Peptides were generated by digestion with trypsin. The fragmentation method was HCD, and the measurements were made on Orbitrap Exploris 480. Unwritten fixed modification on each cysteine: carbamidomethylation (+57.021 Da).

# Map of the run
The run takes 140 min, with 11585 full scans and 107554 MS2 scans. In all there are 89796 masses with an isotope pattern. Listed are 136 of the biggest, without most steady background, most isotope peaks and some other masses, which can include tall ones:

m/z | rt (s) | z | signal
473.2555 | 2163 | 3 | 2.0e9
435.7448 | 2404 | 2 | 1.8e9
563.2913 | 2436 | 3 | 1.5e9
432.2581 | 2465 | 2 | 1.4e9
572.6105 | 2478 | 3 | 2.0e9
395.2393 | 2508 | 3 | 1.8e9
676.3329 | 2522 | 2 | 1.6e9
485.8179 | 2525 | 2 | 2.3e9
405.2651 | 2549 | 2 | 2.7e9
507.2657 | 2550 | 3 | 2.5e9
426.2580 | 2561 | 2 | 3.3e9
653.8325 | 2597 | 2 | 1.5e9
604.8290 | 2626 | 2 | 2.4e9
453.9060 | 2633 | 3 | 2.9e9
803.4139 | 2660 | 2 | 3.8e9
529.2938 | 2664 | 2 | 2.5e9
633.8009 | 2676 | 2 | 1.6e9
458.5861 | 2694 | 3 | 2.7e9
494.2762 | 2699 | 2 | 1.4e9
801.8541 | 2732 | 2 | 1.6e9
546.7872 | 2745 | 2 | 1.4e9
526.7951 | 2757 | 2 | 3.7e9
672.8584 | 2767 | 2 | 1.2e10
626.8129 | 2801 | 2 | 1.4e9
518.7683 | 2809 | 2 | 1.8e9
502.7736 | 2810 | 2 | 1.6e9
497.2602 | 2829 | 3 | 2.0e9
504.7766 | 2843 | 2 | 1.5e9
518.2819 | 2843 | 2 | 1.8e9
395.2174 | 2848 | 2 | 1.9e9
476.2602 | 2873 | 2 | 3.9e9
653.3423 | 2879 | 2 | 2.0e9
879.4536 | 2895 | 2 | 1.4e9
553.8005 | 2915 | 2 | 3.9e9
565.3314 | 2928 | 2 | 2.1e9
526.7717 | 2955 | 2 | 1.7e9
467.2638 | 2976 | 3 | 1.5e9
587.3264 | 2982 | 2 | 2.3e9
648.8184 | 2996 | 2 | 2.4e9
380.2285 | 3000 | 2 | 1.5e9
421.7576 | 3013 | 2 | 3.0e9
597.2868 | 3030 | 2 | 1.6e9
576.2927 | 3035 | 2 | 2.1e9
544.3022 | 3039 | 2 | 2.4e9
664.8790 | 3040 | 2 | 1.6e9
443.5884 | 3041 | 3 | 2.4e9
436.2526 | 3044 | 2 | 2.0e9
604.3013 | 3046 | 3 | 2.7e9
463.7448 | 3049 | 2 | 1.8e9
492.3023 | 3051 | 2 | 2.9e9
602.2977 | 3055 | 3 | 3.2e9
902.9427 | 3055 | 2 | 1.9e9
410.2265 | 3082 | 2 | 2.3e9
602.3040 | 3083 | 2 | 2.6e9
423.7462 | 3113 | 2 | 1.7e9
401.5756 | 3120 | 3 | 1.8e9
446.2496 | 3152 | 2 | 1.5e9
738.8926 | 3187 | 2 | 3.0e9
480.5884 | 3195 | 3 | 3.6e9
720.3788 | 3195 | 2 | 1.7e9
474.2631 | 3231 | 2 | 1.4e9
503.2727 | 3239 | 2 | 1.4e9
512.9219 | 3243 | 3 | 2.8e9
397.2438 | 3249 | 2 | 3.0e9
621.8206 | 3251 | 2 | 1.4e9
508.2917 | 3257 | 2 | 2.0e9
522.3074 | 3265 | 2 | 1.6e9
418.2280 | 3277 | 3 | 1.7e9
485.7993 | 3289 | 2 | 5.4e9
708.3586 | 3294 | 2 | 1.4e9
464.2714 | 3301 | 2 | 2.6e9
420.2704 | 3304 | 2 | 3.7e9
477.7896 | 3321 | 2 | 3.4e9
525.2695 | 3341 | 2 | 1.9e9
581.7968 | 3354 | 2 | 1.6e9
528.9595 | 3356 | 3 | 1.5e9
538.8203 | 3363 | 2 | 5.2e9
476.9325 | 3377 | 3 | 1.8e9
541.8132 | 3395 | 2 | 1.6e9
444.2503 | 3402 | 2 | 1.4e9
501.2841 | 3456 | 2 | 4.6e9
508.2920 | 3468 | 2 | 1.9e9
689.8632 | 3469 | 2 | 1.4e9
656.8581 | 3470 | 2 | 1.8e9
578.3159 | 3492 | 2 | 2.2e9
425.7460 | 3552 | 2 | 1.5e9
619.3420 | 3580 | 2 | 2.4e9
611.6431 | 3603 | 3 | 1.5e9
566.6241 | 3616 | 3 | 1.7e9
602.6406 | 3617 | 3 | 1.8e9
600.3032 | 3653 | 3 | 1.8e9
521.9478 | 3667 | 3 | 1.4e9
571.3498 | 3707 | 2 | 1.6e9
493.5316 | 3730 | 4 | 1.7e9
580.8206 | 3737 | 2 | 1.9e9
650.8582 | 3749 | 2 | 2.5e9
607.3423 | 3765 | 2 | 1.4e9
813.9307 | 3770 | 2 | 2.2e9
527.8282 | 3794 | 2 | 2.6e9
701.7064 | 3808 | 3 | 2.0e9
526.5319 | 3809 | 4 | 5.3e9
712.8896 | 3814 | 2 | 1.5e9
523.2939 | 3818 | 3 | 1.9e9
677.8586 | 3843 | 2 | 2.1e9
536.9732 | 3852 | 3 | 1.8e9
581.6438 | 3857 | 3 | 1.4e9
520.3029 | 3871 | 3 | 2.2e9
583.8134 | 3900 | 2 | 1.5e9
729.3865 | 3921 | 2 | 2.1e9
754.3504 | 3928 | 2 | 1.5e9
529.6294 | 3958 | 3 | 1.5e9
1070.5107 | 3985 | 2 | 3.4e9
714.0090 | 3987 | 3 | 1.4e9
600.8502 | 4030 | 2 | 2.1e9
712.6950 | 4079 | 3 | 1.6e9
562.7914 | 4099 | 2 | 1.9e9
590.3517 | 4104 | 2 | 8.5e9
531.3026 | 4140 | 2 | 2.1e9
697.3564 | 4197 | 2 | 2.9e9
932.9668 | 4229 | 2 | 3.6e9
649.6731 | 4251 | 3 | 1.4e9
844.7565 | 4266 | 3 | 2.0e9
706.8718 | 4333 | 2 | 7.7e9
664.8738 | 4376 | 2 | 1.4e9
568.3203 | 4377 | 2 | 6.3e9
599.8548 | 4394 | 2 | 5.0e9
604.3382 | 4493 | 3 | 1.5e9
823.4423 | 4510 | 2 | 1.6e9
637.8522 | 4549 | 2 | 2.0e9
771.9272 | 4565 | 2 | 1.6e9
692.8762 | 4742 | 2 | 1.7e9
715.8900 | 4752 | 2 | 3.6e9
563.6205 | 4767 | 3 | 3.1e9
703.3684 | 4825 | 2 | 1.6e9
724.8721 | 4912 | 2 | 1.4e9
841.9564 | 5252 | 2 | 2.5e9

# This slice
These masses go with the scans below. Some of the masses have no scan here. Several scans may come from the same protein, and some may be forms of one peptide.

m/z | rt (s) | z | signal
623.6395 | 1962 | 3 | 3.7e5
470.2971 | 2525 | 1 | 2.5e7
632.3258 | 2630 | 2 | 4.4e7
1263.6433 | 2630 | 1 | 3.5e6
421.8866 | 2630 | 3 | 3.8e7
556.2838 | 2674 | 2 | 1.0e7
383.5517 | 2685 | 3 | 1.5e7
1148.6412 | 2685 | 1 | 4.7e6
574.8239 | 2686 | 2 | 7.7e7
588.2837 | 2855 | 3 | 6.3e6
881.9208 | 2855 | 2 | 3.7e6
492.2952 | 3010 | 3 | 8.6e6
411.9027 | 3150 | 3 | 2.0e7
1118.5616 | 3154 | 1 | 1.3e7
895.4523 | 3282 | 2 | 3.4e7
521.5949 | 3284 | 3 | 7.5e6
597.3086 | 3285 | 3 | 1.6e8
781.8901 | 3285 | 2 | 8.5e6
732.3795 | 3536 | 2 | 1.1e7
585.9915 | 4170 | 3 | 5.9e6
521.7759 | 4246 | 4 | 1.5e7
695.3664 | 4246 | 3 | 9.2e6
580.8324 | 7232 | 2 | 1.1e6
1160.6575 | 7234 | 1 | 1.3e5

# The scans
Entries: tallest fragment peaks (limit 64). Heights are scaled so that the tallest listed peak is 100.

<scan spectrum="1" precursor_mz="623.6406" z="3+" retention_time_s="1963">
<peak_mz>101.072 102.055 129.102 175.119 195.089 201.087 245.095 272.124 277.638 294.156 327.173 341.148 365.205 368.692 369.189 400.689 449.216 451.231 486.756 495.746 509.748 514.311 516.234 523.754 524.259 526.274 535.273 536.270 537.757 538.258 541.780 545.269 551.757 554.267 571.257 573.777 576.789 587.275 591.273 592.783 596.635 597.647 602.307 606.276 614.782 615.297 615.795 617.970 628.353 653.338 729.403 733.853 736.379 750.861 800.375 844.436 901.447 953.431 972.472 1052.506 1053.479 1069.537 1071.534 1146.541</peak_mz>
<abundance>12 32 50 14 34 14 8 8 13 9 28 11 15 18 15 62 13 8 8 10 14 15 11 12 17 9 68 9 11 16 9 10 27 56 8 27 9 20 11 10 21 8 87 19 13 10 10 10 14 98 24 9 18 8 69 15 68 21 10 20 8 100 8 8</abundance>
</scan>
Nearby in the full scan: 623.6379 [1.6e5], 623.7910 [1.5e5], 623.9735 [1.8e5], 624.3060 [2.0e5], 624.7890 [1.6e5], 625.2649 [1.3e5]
Top hit: RPDGQVM(ox)PAGDTNPNKR
Estimated probability: 99%
Assignments: 101.072 = imm. Q | 175.119 = y1 | 245.095 = internal M(ox)P | 277.638 = b5 2+ | 327.173 = b6 2+ | 341.148 = internal PAGD | 365.205 = y6 2+ | 369.189 = b3 | 400.689 = b7 2+ | 449.216 = b8 2+ | 451.231 = y8 2+ | 514.311 = y4 | 526.274 = y10-H2O 2+ | 535.273 = y10 2+ | 554.267 = b5 | 602.307 = prec-CH4SO 3+ | 617.970 = prec-NH3 3+ | 628.353 = y5 | 653.338 = b6 | 729.403 = y6 | 736.379 = b7-CH4SO | 750.861 = y14 2+ | 800.375 = b7 | 844.436 = y7 | 901.447 = y8 | 1052.506 = y10-NH3 | 1069.537 = y10

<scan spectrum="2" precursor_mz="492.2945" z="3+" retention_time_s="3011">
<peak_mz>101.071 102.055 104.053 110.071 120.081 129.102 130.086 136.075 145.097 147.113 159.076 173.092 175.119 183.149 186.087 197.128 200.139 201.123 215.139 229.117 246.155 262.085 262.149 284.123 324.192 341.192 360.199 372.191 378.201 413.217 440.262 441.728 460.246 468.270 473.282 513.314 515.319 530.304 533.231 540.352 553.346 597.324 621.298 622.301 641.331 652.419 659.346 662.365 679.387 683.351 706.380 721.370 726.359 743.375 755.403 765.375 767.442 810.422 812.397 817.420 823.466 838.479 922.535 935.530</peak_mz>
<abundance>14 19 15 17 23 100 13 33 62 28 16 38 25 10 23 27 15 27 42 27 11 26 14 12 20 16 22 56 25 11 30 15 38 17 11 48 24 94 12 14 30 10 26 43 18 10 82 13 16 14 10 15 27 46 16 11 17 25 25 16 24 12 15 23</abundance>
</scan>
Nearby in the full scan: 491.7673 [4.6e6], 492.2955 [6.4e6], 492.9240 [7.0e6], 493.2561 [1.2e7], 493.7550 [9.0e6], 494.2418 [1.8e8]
Top hit: LKGQLPADVIVGHK
Estimated probability: 99%
Assignments: 101.071 = imm. Q | 110.071 = imm. H | 129.102 = y1-H2O | 130.086 = y1-NH3 | 147.113 = y1 | 341.192 = y3 | 440.262 = y4 | 468.270 = y9 2+ | 540.352 = b5 | 553.346 = y5 | 652.419 = y6 | 767.442 = y7 | 823.466 = b8 | 838.479 = y8 | 922.535 = b9 | 935.530 = y9

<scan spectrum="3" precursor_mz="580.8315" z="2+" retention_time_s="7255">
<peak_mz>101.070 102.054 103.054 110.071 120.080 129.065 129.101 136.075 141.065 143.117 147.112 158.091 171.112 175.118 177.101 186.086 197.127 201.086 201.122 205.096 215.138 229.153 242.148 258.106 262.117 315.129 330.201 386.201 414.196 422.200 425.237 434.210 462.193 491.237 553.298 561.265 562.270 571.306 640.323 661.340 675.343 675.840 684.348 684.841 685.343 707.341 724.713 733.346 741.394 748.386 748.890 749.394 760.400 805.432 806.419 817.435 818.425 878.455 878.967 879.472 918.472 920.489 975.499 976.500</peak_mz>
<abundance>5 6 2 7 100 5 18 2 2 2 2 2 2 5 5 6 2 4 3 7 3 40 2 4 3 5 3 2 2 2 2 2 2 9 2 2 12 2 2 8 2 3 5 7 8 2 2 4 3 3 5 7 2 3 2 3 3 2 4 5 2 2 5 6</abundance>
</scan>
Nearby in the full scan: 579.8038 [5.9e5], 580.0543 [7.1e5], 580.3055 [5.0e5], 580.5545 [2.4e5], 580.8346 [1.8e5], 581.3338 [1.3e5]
Top hit: ELQSLLFTPL
Estimated probability: 90%
Assignments: 101.070 = imm. Q | 102.054 = a1 | 120.080 = imm. F | 201.122 = internal SL | 215.138 = a2 | 229.153 = y2 | 242.148 = internal LQ | 330.201 = y3 | 553.298 = b5-H2O | 571.306 = b5
Further peaks fit a co-eluting peptide: FGGAEVFIKPASHGTGVVAGGAMR [z=4] - 175.118 = y1 | 205.096 = b2 | 262.117 = b3 | 491.237 = y5 | 561.265 = b6 | 661.340 = y7 | 817.435 = y9 | 975.499 = y11

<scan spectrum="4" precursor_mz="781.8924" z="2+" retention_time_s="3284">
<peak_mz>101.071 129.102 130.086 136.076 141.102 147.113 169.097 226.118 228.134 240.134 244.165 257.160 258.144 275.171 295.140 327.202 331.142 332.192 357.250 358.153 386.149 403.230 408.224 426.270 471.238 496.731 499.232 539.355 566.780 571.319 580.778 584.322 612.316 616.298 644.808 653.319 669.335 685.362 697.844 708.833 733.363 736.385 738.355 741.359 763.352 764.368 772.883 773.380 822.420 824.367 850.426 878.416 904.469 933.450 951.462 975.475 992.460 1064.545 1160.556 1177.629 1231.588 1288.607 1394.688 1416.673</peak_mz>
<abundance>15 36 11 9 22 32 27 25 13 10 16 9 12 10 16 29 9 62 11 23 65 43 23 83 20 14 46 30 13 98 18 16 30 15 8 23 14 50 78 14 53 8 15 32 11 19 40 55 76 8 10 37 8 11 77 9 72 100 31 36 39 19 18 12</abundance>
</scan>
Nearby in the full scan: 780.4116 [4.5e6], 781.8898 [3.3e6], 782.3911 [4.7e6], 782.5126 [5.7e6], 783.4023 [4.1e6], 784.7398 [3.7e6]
Top hit: PAGCILEHNPAAGQK
Estimated probability: 99%
Assignments: 101.071 = imm. Q | 129.102 = y1-H2O | 130.086 = y1-NH3 | 141.102 = a2 | 147.113 = y1 | 169.097 = b2 | 226.118 = b3 | 240.134 = internal PAA | 257.160 = y2-H2O | 258.144 = y2-NH3 | 275.171 = y2 | 331.142 = internal GCI | 332.192 = y3 | 358.153 = a4 | 386.149 = b4 | 403.230 = y4 | 471.238 = a5 | 496.731 = b9 2+ | 499.232 = b5 | 571.319 = y6 | 580.778 = b11 2+ | 584.322 = a6 | 612.316 = b6 | 616.298 = b12 2+ | 644.808 = b13 2+ | 669.335 = y12 2+ | 685.362 = y7 | 697.844 = y13 2+ | 708.833 = b14 2+ | 733.363 = y14 2+ | 741.359 = b7 | 772.883 = prec-H2O 2+ | 773.380 = prec-NH3 2+ | 822.420 = y8 | 850.426 = a8 | 878.416 = b8 | 933.450 = y9-H2O | 951.462 = y9 | 992.460 = b9 | 1064.545 = y10 | 1160.556 = b11 | 1177.629 = y11 | 1231.588 = b12 | 1288.607 = b13 | 1394.688 = y13 | 1416.673 = b14

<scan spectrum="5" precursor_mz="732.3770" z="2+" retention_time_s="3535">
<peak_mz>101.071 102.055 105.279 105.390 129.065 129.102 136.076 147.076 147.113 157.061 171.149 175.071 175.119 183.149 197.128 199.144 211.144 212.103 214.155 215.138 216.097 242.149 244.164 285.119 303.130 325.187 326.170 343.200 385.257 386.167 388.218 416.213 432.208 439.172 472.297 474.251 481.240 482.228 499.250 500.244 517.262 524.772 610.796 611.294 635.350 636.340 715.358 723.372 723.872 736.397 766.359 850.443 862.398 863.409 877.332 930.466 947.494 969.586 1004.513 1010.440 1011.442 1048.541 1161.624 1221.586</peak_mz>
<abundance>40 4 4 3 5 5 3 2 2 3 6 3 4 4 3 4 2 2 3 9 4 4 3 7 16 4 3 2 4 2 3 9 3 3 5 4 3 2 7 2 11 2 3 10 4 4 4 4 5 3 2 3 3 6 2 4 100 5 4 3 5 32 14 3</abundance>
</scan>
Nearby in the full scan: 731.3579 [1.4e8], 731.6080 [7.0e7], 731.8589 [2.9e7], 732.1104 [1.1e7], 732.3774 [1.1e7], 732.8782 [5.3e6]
Top hit: SSQLTPNTYSPLR
Estimated probability: 99%
Assignments: 101.071 = imm. Q | 136.076 = imm. Y | 147.076 = a2 | 157.061 = b2-H2O | 175.071 = b2 | 175.119 = y1 | 183.149 = internal PL-CO | 197.128 = internal LT-H2O | 211.144 = internal PL | 212.103 = internal PN | 214.155 = internal QL-CO | 215.138 = internal LT | 216.097 = internal SQ | 242.149 = internal QL | 285.119 = b3-H2O | 303.130 = b3 | 325.187 = internal QLT-H2O | 343.200 = internal QLT | 385.257 = y3 | 388.218 = a4 | 416.213 = b4 | 474.251 = y8 2+ | 499.250 = b5-H2O | 517.262 = b5 | 524.772 = y9 2+ | 635.350 = y5 | 636.340 = y11-H2O 2+ | 723.372 = prec-H2O 2+ | 723.872 = prec-H2O 2+ iso1 | 736.397 = y6 | 850.443 = y7 | 930.466 = y8-NH3 | 947.494 = y8 | 1048.541 = y9 | 1161.624 = y10

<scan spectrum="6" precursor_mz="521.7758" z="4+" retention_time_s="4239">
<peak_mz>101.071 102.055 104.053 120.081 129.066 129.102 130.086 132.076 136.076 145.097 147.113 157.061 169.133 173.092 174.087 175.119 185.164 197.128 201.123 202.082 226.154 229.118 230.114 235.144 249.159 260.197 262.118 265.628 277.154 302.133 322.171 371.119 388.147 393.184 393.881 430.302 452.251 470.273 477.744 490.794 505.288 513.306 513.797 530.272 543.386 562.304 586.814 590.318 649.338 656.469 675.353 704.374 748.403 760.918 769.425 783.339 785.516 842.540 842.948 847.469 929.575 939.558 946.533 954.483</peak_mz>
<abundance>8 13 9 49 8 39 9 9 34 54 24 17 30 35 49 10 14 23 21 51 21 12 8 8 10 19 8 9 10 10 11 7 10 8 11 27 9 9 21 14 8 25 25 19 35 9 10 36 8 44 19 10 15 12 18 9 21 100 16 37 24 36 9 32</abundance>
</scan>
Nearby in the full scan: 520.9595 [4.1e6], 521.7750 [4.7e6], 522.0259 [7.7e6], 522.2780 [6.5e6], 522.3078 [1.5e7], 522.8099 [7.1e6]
Top hit: TAEVYLIDPKPVDIHSMR
Estimated probability: 99%
Assignments: 102.055 = imm. E | 104.053 = imm. M | 136.076 = imm. Y | 145.097 = a2 | 173.092 = b2 | 175.119 = y1 | 265.628 = y4 2+ | 302.133 = b3 | 322.171 = y5 2+ | 393.881 = y10 3+ | 477.744 = y8 2+ | 590.318 = y10 2+ | 704.374 = y12 2+ | 760.918 = y13 2+ | 954.483 = y8
Further peaks fit a co-eluting peptide: NSGEILGIIK [z=2] - 147.113 = y1 | 202.082 = b2 | 260.197 = y2 | 388.147 = b4 | 430.302 = y4 | 543.386 = y5 | 656.469 = y6 | 785.516 = y7

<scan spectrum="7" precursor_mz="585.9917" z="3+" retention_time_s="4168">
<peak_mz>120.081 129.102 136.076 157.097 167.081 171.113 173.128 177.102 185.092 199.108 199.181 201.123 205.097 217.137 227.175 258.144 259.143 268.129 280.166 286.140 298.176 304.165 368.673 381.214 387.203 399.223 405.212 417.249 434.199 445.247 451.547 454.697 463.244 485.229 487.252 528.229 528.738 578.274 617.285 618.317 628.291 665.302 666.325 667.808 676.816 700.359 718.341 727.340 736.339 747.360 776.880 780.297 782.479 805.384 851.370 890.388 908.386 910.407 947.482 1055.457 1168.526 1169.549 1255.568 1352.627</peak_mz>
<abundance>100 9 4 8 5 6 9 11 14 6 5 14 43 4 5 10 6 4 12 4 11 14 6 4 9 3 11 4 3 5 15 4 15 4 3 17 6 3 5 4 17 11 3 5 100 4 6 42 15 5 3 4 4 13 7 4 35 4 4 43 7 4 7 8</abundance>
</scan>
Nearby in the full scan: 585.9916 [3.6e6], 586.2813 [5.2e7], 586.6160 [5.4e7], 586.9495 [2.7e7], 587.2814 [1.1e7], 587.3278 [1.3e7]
Top hit: IAKPSLTAVQEALDSGR
Estimated probability: 90%
Assignments: 434.199 = y4 | 618.317 = y6 | 747.360 = y7 | 782.479 = b8
Further peaks fit a co-eluting peptide: FGVTPSIFGDASDCRK [z=3] - 205.097 = b2 | 304.165 = b3 | 405.212 = b4 | 463.244 = y3 | 578.274 = y4 | 665.302 = y5 | 736.339 = y6 | 851.370 = y7 | 908.386 = y8 | 1055.457 = y9 | 1255.568 = y11 | 1352.627 = y12

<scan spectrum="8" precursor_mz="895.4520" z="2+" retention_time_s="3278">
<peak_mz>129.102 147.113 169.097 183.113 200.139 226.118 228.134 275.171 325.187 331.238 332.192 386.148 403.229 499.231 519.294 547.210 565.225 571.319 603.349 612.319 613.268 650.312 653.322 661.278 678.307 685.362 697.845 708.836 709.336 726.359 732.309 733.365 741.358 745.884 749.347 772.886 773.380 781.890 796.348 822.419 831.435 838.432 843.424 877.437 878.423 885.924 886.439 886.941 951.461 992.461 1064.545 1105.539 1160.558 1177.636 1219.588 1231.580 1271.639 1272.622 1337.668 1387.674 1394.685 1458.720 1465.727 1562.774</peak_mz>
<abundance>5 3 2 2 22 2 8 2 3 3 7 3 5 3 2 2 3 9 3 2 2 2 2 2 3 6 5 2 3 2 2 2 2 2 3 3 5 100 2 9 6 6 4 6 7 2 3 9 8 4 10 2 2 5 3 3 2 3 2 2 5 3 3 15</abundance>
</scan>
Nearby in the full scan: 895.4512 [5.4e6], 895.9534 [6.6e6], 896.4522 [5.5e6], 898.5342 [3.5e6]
Against scan 4, this peptide measures about 227.12 Da heavier. The peaks in common include that scan's y7, y8, y9, y10, y11, y13, y13 2+ and y14 2+. Shifted by that mass: scan 4's b5 to 726.359 (b7 here), b8 to 1105.539 (b10 here), b9 to 1219.588 (b11 here), b11 to 1387.674 (b13 here), b12 to 1458.720 (b14 here).
Top hit: NLPAGCILEHNPAAGQK
Estimated probability: 99%
Assignments: 129.102 = y1-H2O | 147.113 = y1 | 169.097 = internal PA | 200.139 = a2 | 226.118 = internal PAG | 228.134 = b2 | 275.171 = y2 | 325.187 = b3 | 332.192 = y3 | 386.148 = internal PAGC | 403.229 = y4 | 499.231 = internal PAGCI | 571.319 = y6 | 612.319 = internal PAGCIL | 650.312 = b12-NH3 2+ | 685.362 = y7 | 697.845 = y13 2+ | 709.336 = b7-NH3 | 726.359 = b7 | 733.365 = y14 2+ | 772.886 = y15-H2O 2+ | 773.380 = y15-NH3 2+ | 781.890 = y15 2+ | 822.419 = y8 | 838.432 = y16 2+ | 886.439 = prec-H2O 2+ | 886.941 = prec-NH3 2+ | 951.461 = y9 | 1064.545 = y10 | 1105.539 = b10 | 1177.636 = y11 | 1219.588 = b11 | 1337.668 = y12 | 1387.674 = b13 | 1394.685 = y13 | 1458.720 = b14 | 1465.727 = y14 | 1562.774 = y15

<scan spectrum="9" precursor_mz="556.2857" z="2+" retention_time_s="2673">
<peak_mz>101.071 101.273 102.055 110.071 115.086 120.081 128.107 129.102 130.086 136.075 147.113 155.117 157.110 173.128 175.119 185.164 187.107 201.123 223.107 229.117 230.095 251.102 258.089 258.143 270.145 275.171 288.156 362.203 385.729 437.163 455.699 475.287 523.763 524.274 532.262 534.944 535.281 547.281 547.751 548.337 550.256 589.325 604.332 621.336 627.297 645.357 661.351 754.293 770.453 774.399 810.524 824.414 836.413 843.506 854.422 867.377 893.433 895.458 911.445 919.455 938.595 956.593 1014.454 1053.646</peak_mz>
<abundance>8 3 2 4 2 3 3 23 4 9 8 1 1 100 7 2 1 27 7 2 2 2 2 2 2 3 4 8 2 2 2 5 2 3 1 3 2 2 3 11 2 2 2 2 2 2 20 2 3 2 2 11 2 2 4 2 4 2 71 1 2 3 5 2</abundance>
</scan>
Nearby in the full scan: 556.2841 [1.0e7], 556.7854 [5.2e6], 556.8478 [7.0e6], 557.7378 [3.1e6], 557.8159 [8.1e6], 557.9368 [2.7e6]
Top hit: TVSYGELSQK
Estimated probability: 99%
Assignments: 101.071 = imm. Q | 102.055 = imm. E | 129.102 = y1-H2O | 130.086 = y1-NH3 | 136.075 = imm. Y | 147.113 = y1 | 173.128 = a2 | 187.107 = internal VS | 201.123 = b2 | 223.107 = internal SY-CO | 251.102 = internal SY | 258.143 = y2-NH3 | 270.145 = b3-H2O | 275.171 = y2 | 288.156 = b3 | 362.203 = y3 | 437.163 = internal SYGE | 475.287 = y4 | 547.281 = prec-H2O 2+ | 604.332 = y5 | 661.351 = y6 | 824.414 = y7 | 893.433 = y8-H2O | 911.445 = y8

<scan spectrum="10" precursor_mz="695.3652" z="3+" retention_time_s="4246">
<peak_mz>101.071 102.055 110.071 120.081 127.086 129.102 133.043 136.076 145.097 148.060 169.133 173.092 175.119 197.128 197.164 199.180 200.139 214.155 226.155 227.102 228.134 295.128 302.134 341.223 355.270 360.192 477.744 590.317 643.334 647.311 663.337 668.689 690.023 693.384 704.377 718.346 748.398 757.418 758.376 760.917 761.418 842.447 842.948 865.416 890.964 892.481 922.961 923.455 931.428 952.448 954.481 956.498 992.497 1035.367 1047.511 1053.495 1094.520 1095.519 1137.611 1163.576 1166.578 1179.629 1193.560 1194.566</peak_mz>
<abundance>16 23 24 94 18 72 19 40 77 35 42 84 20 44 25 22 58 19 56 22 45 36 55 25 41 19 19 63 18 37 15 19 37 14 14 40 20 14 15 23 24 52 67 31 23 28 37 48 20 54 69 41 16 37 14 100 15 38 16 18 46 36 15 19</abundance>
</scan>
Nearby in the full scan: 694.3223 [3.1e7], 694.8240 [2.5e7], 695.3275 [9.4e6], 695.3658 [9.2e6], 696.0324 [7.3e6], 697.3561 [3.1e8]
The same neutral mass as scan 6, at another charge and at about the same time. The peaks in common include that scan's b2, b3, y1, y8, y8 2+, y10 2+, y12 2+ and y13 2+.
Top hit: TAEVYLIDPKPVDIHSMR
Estimated probability: 99%
Assignments: 102.055 = imm. E | 110.071 = imm. H | 136.076 = imm. Y | 145.097 = a2 | 173.092 = b2 | 175.119 = y1 | 302.134 = b3 | 477.744 = y8 2+ | 590.317 = y10 2+ | 643.334 = y5 | 704.377 = y12 2+ | 760.917 = y13 2+ | 761.418 = y13 2+ iso1 | 842.447 = y14 2+ | 842.948 = y14 2+ iso1 | 954.481 = y8 | 956.498 = y16 2+ | 1179.629 = y10

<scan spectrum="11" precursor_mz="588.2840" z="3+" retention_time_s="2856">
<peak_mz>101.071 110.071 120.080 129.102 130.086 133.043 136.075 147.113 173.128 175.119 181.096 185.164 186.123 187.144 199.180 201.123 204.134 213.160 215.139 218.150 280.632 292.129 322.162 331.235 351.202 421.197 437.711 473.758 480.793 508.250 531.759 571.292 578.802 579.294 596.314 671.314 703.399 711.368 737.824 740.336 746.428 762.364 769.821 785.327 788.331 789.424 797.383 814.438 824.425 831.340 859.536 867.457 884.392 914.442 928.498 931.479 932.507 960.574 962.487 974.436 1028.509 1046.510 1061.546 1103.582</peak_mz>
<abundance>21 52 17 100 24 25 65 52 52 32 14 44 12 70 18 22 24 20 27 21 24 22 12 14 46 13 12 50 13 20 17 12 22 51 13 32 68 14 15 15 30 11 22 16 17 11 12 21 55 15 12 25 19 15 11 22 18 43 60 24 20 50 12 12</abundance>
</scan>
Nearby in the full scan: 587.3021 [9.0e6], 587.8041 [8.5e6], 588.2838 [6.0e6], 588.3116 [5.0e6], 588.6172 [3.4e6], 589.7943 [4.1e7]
Top hit: ALHADYCTQGSEVIAK
Estimated probability: 90%
Assignments: 101.071 = imm. Q | 110.071 = imm. H | 129.102 = y1-H2O | 130.086 = y1-NH3 | 133.043 = imm. C(cam) | 136.075 = imm. Y | 147.113 = y1 | 201.123 = y2-NH3 | 218.150 = y2 | 331.235 = y3 | 508.250 = b5 | 671.314 = b6 | 703.399 = y7 | 814.438 = y8-NH3 | 831.340 = b7 | 932.507 = y9

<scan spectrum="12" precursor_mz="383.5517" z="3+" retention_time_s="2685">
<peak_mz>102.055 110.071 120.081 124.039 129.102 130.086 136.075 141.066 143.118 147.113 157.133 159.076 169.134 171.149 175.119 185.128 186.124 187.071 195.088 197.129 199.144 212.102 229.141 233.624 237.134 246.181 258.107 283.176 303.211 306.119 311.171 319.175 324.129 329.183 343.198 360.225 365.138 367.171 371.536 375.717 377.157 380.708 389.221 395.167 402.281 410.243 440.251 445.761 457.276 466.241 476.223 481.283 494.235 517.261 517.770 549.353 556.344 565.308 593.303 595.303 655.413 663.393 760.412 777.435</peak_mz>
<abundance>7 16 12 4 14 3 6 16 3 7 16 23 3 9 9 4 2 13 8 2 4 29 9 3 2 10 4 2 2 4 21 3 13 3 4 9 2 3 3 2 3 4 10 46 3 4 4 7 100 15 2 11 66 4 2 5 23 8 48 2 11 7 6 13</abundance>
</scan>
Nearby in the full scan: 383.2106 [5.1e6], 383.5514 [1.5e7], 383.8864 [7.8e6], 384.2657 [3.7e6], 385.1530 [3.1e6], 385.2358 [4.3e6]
Top hit: HGEAVVVPNVK
Estimated probability: 99%
Assignments: 102.055 = imm. E | 110.071 = imm. H | 129.102 = y1-H2O | 130.086 = y1-NH3 | 147.113 = y1 | 159.076 = internal GE-CO | 169.134 = internal VP-CO | 171.149 = internal VV-CO | 187.071 = internal GE | 195.088 = b2 | 197.129 = internal VP | 199.144 = internal VV | 212.102 = internal PN | 229.141 = y4 2+ | 246.181 = y2 | 258.107 = internal GEA | 306.119 = b3-H2O | 311.171 = internal VPN | 324.129 = b3 | 343.198 = y3-NH3 | 360.225 = y3 | 367.171 = a4 | 377.157 = b4-H2O | 395.167 = b4 | 440.251 = y4-NH3 | 457.276 = y4 | 466.241 = a5 | 476.223 = b5-H2O | 494.235 = b5 | 556.344 = y5 | 565.308 = a6 | 593.303 = b6 | 655.413 = y6

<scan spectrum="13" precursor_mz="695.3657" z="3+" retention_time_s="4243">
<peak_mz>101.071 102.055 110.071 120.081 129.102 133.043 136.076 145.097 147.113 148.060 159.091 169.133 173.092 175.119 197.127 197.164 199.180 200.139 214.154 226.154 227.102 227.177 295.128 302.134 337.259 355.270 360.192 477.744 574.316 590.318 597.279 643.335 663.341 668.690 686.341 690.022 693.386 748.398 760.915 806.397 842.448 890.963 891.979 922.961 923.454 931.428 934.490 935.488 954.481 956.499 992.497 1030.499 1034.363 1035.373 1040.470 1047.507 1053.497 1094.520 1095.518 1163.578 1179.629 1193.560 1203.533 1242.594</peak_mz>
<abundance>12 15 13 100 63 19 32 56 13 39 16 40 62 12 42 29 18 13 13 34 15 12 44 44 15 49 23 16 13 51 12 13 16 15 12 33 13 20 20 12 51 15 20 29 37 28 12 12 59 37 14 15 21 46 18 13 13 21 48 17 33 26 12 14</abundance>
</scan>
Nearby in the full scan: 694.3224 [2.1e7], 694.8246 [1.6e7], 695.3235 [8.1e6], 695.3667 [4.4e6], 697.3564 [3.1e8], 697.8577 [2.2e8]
Same neutral mass as scan 6, in a different charge state and at about the same time. Shared peaks include that scan's b2, b3, y1, y8, y8 2+, y10 2+ and y13 2+.
Top hit: TAEVYLIDPKPVDIHSMR
Estimated probability: 90%
Assignments: 102.055 = imm. E | 110.071 = imm. H | 136.076 = imm. Y | 145.097 = a2 | 173.092 = b2 | 175.119 = y1 | 302.134 = b3 | 477.744 = y8 2+ | 590.318 = y10 2+ | 643.335 = y5 | 760.915 = y13 2+ | 842.448 = y14 2+ | 891.979 = y15 2+ | 954.481 = y8 | 956.499 = y16 2+ | 1179.629 = y10

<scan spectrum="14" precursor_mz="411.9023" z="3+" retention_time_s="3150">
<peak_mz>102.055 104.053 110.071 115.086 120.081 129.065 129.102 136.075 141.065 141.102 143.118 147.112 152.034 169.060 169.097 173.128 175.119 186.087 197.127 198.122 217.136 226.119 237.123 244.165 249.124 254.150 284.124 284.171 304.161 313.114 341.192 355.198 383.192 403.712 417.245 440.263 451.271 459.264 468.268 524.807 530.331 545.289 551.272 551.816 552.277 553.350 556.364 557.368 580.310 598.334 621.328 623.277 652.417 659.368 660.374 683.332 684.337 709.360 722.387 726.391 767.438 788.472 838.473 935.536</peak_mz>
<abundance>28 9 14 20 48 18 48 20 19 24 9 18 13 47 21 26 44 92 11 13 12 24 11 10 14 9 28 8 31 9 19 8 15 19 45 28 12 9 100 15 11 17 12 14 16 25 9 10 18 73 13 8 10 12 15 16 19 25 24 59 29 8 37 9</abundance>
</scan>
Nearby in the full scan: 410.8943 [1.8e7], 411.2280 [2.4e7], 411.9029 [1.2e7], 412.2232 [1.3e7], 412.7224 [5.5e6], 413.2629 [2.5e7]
Compared with scan 2, this peptide measures about 241.18 Da lighter. The peaks in common include that scan's y3, y4, y5, y6, y7, y8, y9 and y9 2+.
Top hit: GQLPADVIVGHK
Estimated probability: 99%
Assignments: 110.071 = imm. H | 129.102 = y1-H2O | 147.112 = y1 | 169.060 = b2-NH3 | 186.087 = b2 | 284.124 = internal PAD | 284.171 = y2 | 341.192 = y3 | 383.192 = internal PADV | 440.263 = y4 | 459.264 = y9-H2O 2+ | 468.268 = y9 2+ | 524.807 = y10 2+ | 553.350 = y5 | 652.417 = y6 | 767.438 = y7 | 838.473 = y8 | 935.536 = y9

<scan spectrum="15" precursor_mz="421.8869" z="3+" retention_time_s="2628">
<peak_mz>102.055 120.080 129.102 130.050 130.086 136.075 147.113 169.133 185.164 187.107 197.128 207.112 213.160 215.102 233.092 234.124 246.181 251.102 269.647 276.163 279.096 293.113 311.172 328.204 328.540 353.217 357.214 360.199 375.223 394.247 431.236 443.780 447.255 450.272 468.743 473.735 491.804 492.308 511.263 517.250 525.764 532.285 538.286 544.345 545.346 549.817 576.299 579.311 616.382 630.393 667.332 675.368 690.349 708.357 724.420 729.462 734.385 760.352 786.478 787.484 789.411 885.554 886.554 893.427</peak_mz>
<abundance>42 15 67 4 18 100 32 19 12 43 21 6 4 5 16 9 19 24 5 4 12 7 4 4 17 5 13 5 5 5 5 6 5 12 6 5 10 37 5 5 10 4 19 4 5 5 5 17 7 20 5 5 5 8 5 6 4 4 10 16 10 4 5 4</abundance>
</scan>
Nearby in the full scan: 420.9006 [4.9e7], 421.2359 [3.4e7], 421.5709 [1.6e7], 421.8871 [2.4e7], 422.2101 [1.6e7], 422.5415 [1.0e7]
Top hit: ELKPEEYEVK
Estimated probability: 99%
Assignments: 102.055 = a1 | 129.102 = y1-H2O | 130.086 = y1-NH3 | 136.075 = imm. Y | 147.113 = y1 | 246.181 = y2 | 269.647 = y4 2+ | 353.217 = b3-H2O | 357.214 = y3-H2O | 375.223 = y3 | 450.272 = b4-H2O | 511.263 = y8 2+ | 538.286 = y4 | 579.311 = b5-H2O | 667.332 = y5 | 708.357 = b6-H2O | 893.427 = y7
Further peaks fit a co-eluting peptide: DVNFNVEKGDK [z=3] - 215.102 = b2 | 447.255 = y4 | 576.299 = y5 | 675.368 = y6 | 789.411 = y7

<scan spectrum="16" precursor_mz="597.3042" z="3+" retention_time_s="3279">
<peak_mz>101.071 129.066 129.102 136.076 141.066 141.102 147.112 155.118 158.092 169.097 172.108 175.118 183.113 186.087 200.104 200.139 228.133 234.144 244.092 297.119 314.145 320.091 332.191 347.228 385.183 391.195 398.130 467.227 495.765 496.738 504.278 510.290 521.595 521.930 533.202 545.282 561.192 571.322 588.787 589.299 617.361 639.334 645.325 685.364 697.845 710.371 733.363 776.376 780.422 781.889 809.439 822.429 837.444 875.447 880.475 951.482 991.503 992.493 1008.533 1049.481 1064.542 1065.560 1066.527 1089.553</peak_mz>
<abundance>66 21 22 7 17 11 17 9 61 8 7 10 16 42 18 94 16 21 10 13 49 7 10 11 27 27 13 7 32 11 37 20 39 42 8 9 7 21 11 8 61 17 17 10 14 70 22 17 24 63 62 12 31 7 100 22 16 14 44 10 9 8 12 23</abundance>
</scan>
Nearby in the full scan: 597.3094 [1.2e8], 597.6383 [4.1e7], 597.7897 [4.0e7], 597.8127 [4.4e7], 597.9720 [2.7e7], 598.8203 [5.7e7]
The same neutral mass as scan 8, at another charge and at about the same time. Recurring here: that scan's y6, y7, y8, y9, y10, y13 2+, y14 2+ and y15 2+.
Top hit: NLPAGCILEHNPAAGQK
Estimated probability: 99%
Assignments: 101.071 = imm. Q | 129.102 = y1-H2O | 147.112 = y1 | 200.104 = internal AAG | 200.139 = a2 | 228.133 = b2 | 332.191 = y3 | 467.227 = y9-H2O 2+ | 521.595 = y15 3+ | 521.930 = y15 3+ iso1 | 571.322 = y6 | 685.364 = y7 | 697.845 = y13 2+ | 733.363 = y14 2+ | 781.889 = y15 2+ | 822.429 = y8 | 951.482 = y9 | 1064.542 = y10
Further peaks fit a co-eluting peptide: NAQAVAEYLSK [z=2] - 186.087 = b2 | 234.144 = y2 | 314.145 = b3 | 347.228 = y3 | 385.183 = b4 | 510.290 = y4 | 639.334 = y5 | 710.371 = y6 | 809.439 = y7 | 880.475 = y8 | 1008.533 = y9

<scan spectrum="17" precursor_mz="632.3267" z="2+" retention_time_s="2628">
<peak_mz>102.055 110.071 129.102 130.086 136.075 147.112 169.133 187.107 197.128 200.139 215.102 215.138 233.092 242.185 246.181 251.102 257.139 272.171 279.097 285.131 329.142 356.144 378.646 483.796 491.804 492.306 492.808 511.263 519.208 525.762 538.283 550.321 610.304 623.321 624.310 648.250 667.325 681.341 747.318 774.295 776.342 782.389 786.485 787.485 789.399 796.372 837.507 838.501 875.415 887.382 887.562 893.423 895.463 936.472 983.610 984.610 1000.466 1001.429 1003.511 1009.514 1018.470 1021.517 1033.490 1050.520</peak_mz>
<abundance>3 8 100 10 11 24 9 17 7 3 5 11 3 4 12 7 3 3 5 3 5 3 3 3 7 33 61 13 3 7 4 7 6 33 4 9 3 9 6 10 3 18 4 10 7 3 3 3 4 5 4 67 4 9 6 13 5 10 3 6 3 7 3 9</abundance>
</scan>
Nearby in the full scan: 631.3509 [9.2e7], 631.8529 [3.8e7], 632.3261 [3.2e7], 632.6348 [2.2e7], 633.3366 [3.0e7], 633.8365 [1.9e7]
The same neutral mass as scan 15, in a different charge state and at about the same time. Recurring here: that scan's y1, y2, y4, y5, y7 and y8 2+.
Top hit: ELKPEEYEVK
Estimated probability: 99%
Assignments: 102.055 = a1 | 129.102 = y1-H2O | 130.086 = y1-NH3 | 136.075 = imm. Y | 147.112 = y1 | 215.138 = a2 | 246.181 = y2 | 356.144 = internal PEE | 511.263 = y8 2+ | 519.208 = internal PEEY | 538.283 = y4 | 623.321 = prec-H2O 2+ | 648.250 = internal PEEYE | 667.325 = y5 | 747.318 = internal PEEYEV | 796.372 = y6 | 875.415 = y7-H2O | 893.423 = y7 | 1000.466 = b8-H2O | 1003.511 = y8-H2O | 1018.470 = b8 | 1021.517 = y8
Further peaks fit a co-eluting peptide: HFGCQSGINITASHNPR [z=3] - 272.171 = y2 | 285.131 = b2 | 610.304 = y5 | 681.341 = y6 | 774.295 = b7 | 782.389 = y7 | 887.382 = b8 | 1001.429 = b9 | 1009.514 = y9

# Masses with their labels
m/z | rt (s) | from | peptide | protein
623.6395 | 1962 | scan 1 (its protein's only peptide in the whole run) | RPDGQVM(ox)PAGDTNPNKR | Heparin and heparin-sulfate lyase (A0A6N2X1V3) (rests on one peptide)
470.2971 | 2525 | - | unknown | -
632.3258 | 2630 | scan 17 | ELKPEEYEVK | cobB
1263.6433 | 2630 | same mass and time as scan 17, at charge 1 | ELKPEEYEVK | cobB
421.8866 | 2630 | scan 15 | ELKPEEYEVK | cobB
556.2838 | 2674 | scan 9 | TVSYGELSQK | Methylated-DNA--protein-cysteine methyltransferase (A0A6N2VIE1)
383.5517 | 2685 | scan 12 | HGEAVVVPNVK | PASTA domain protein (A0A139KUE4)
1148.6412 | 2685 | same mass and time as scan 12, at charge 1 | HGEAVVVPNVK | PASTA domain protein (A0A139KUE4)
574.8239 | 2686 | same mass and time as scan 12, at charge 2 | HGEAVVVPNVK | PASTA domain protein (A0A139KUE4)
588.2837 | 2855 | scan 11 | ALHADYCTQGSEVIAK | Methylated-DNA--protein-cysteine methyltransferase (A0A6N2VIE1)
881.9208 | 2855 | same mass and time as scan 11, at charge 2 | ALHADYCTQGSEVIAK | Methylated-DNA--protein-cysteine methyltransferase (A0A6N2VIE1)
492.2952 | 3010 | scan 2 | LKGQLPADVIVGHK | bla
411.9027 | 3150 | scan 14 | GQLPADVIVGHK | bla
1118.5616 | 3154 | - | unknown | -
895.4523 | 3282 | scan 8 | NLPAGCILEHNPAAGQK | PASTA domain protein (A0A139KUE4)
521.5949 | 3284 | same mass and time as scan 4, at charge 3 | PAGCILEHNPAAGQK | PASTA domain protein (A0A139KUE4)
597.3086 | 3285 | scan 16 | NLPAGCILEHNPAAGQK | PASTA domain protein (A0A139KUE4)
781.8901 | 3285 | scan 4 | PAGCILEHNPAAGQK | PASTA domain protein (A0A139KUE4)
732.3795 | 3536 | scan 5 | SSQLTPNTYSPLR | bla
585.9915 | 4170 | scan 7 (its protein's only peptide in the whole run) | IAKPSLTAVQEALDSGR | Winged helix DNA-binding domain-containing protein (A0AAQ0LJW9) (rests on one peptide)
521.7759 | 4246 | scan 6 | TAEVYLIDPKPVDIHSMR | cobB
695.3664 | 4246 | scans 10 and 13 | TAEVYLIDPKPVDIHSMR | cobB
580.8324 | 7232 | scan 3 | ELQSLLFTPL | cobB
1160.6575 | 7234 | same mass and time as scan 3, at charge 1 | ELQSLLFTPL | cobB

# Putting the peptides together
- Scans 2, 5 and 14: 3 peptides of beta-lactamase (bla, A0A412P7V8, Bacteroides intestinalis). These scans cover residues 98-110 and 223-236 of its 301 residues.
- Scans 3, 6, 10, 13, 15 and 17: 3 peptides of NAD-dependent protein deacylase (cobB, A0A415NDM1, Bacteroides intestinalis). These scans cover residues 125-134, 194-211 and 226-235 of its 235 residues.
- Scans 4, 8, 12 and 16: 3 peptides of PASTA domain protein (HMPREF2531_04467, A0A139KUE4, Bacteroides intestinalis). These scans cover residues 43-53 and 81-97 of its 213 residues.
- Scans 9 and 11: 2 peptides of Methylated-DNA--protein-cysteine methyltransferase (ogt_1, A0A6N2VIE1, Bacteroides intestinalis). These scans cover residues 46-61 and 104-113 of its 175 residues.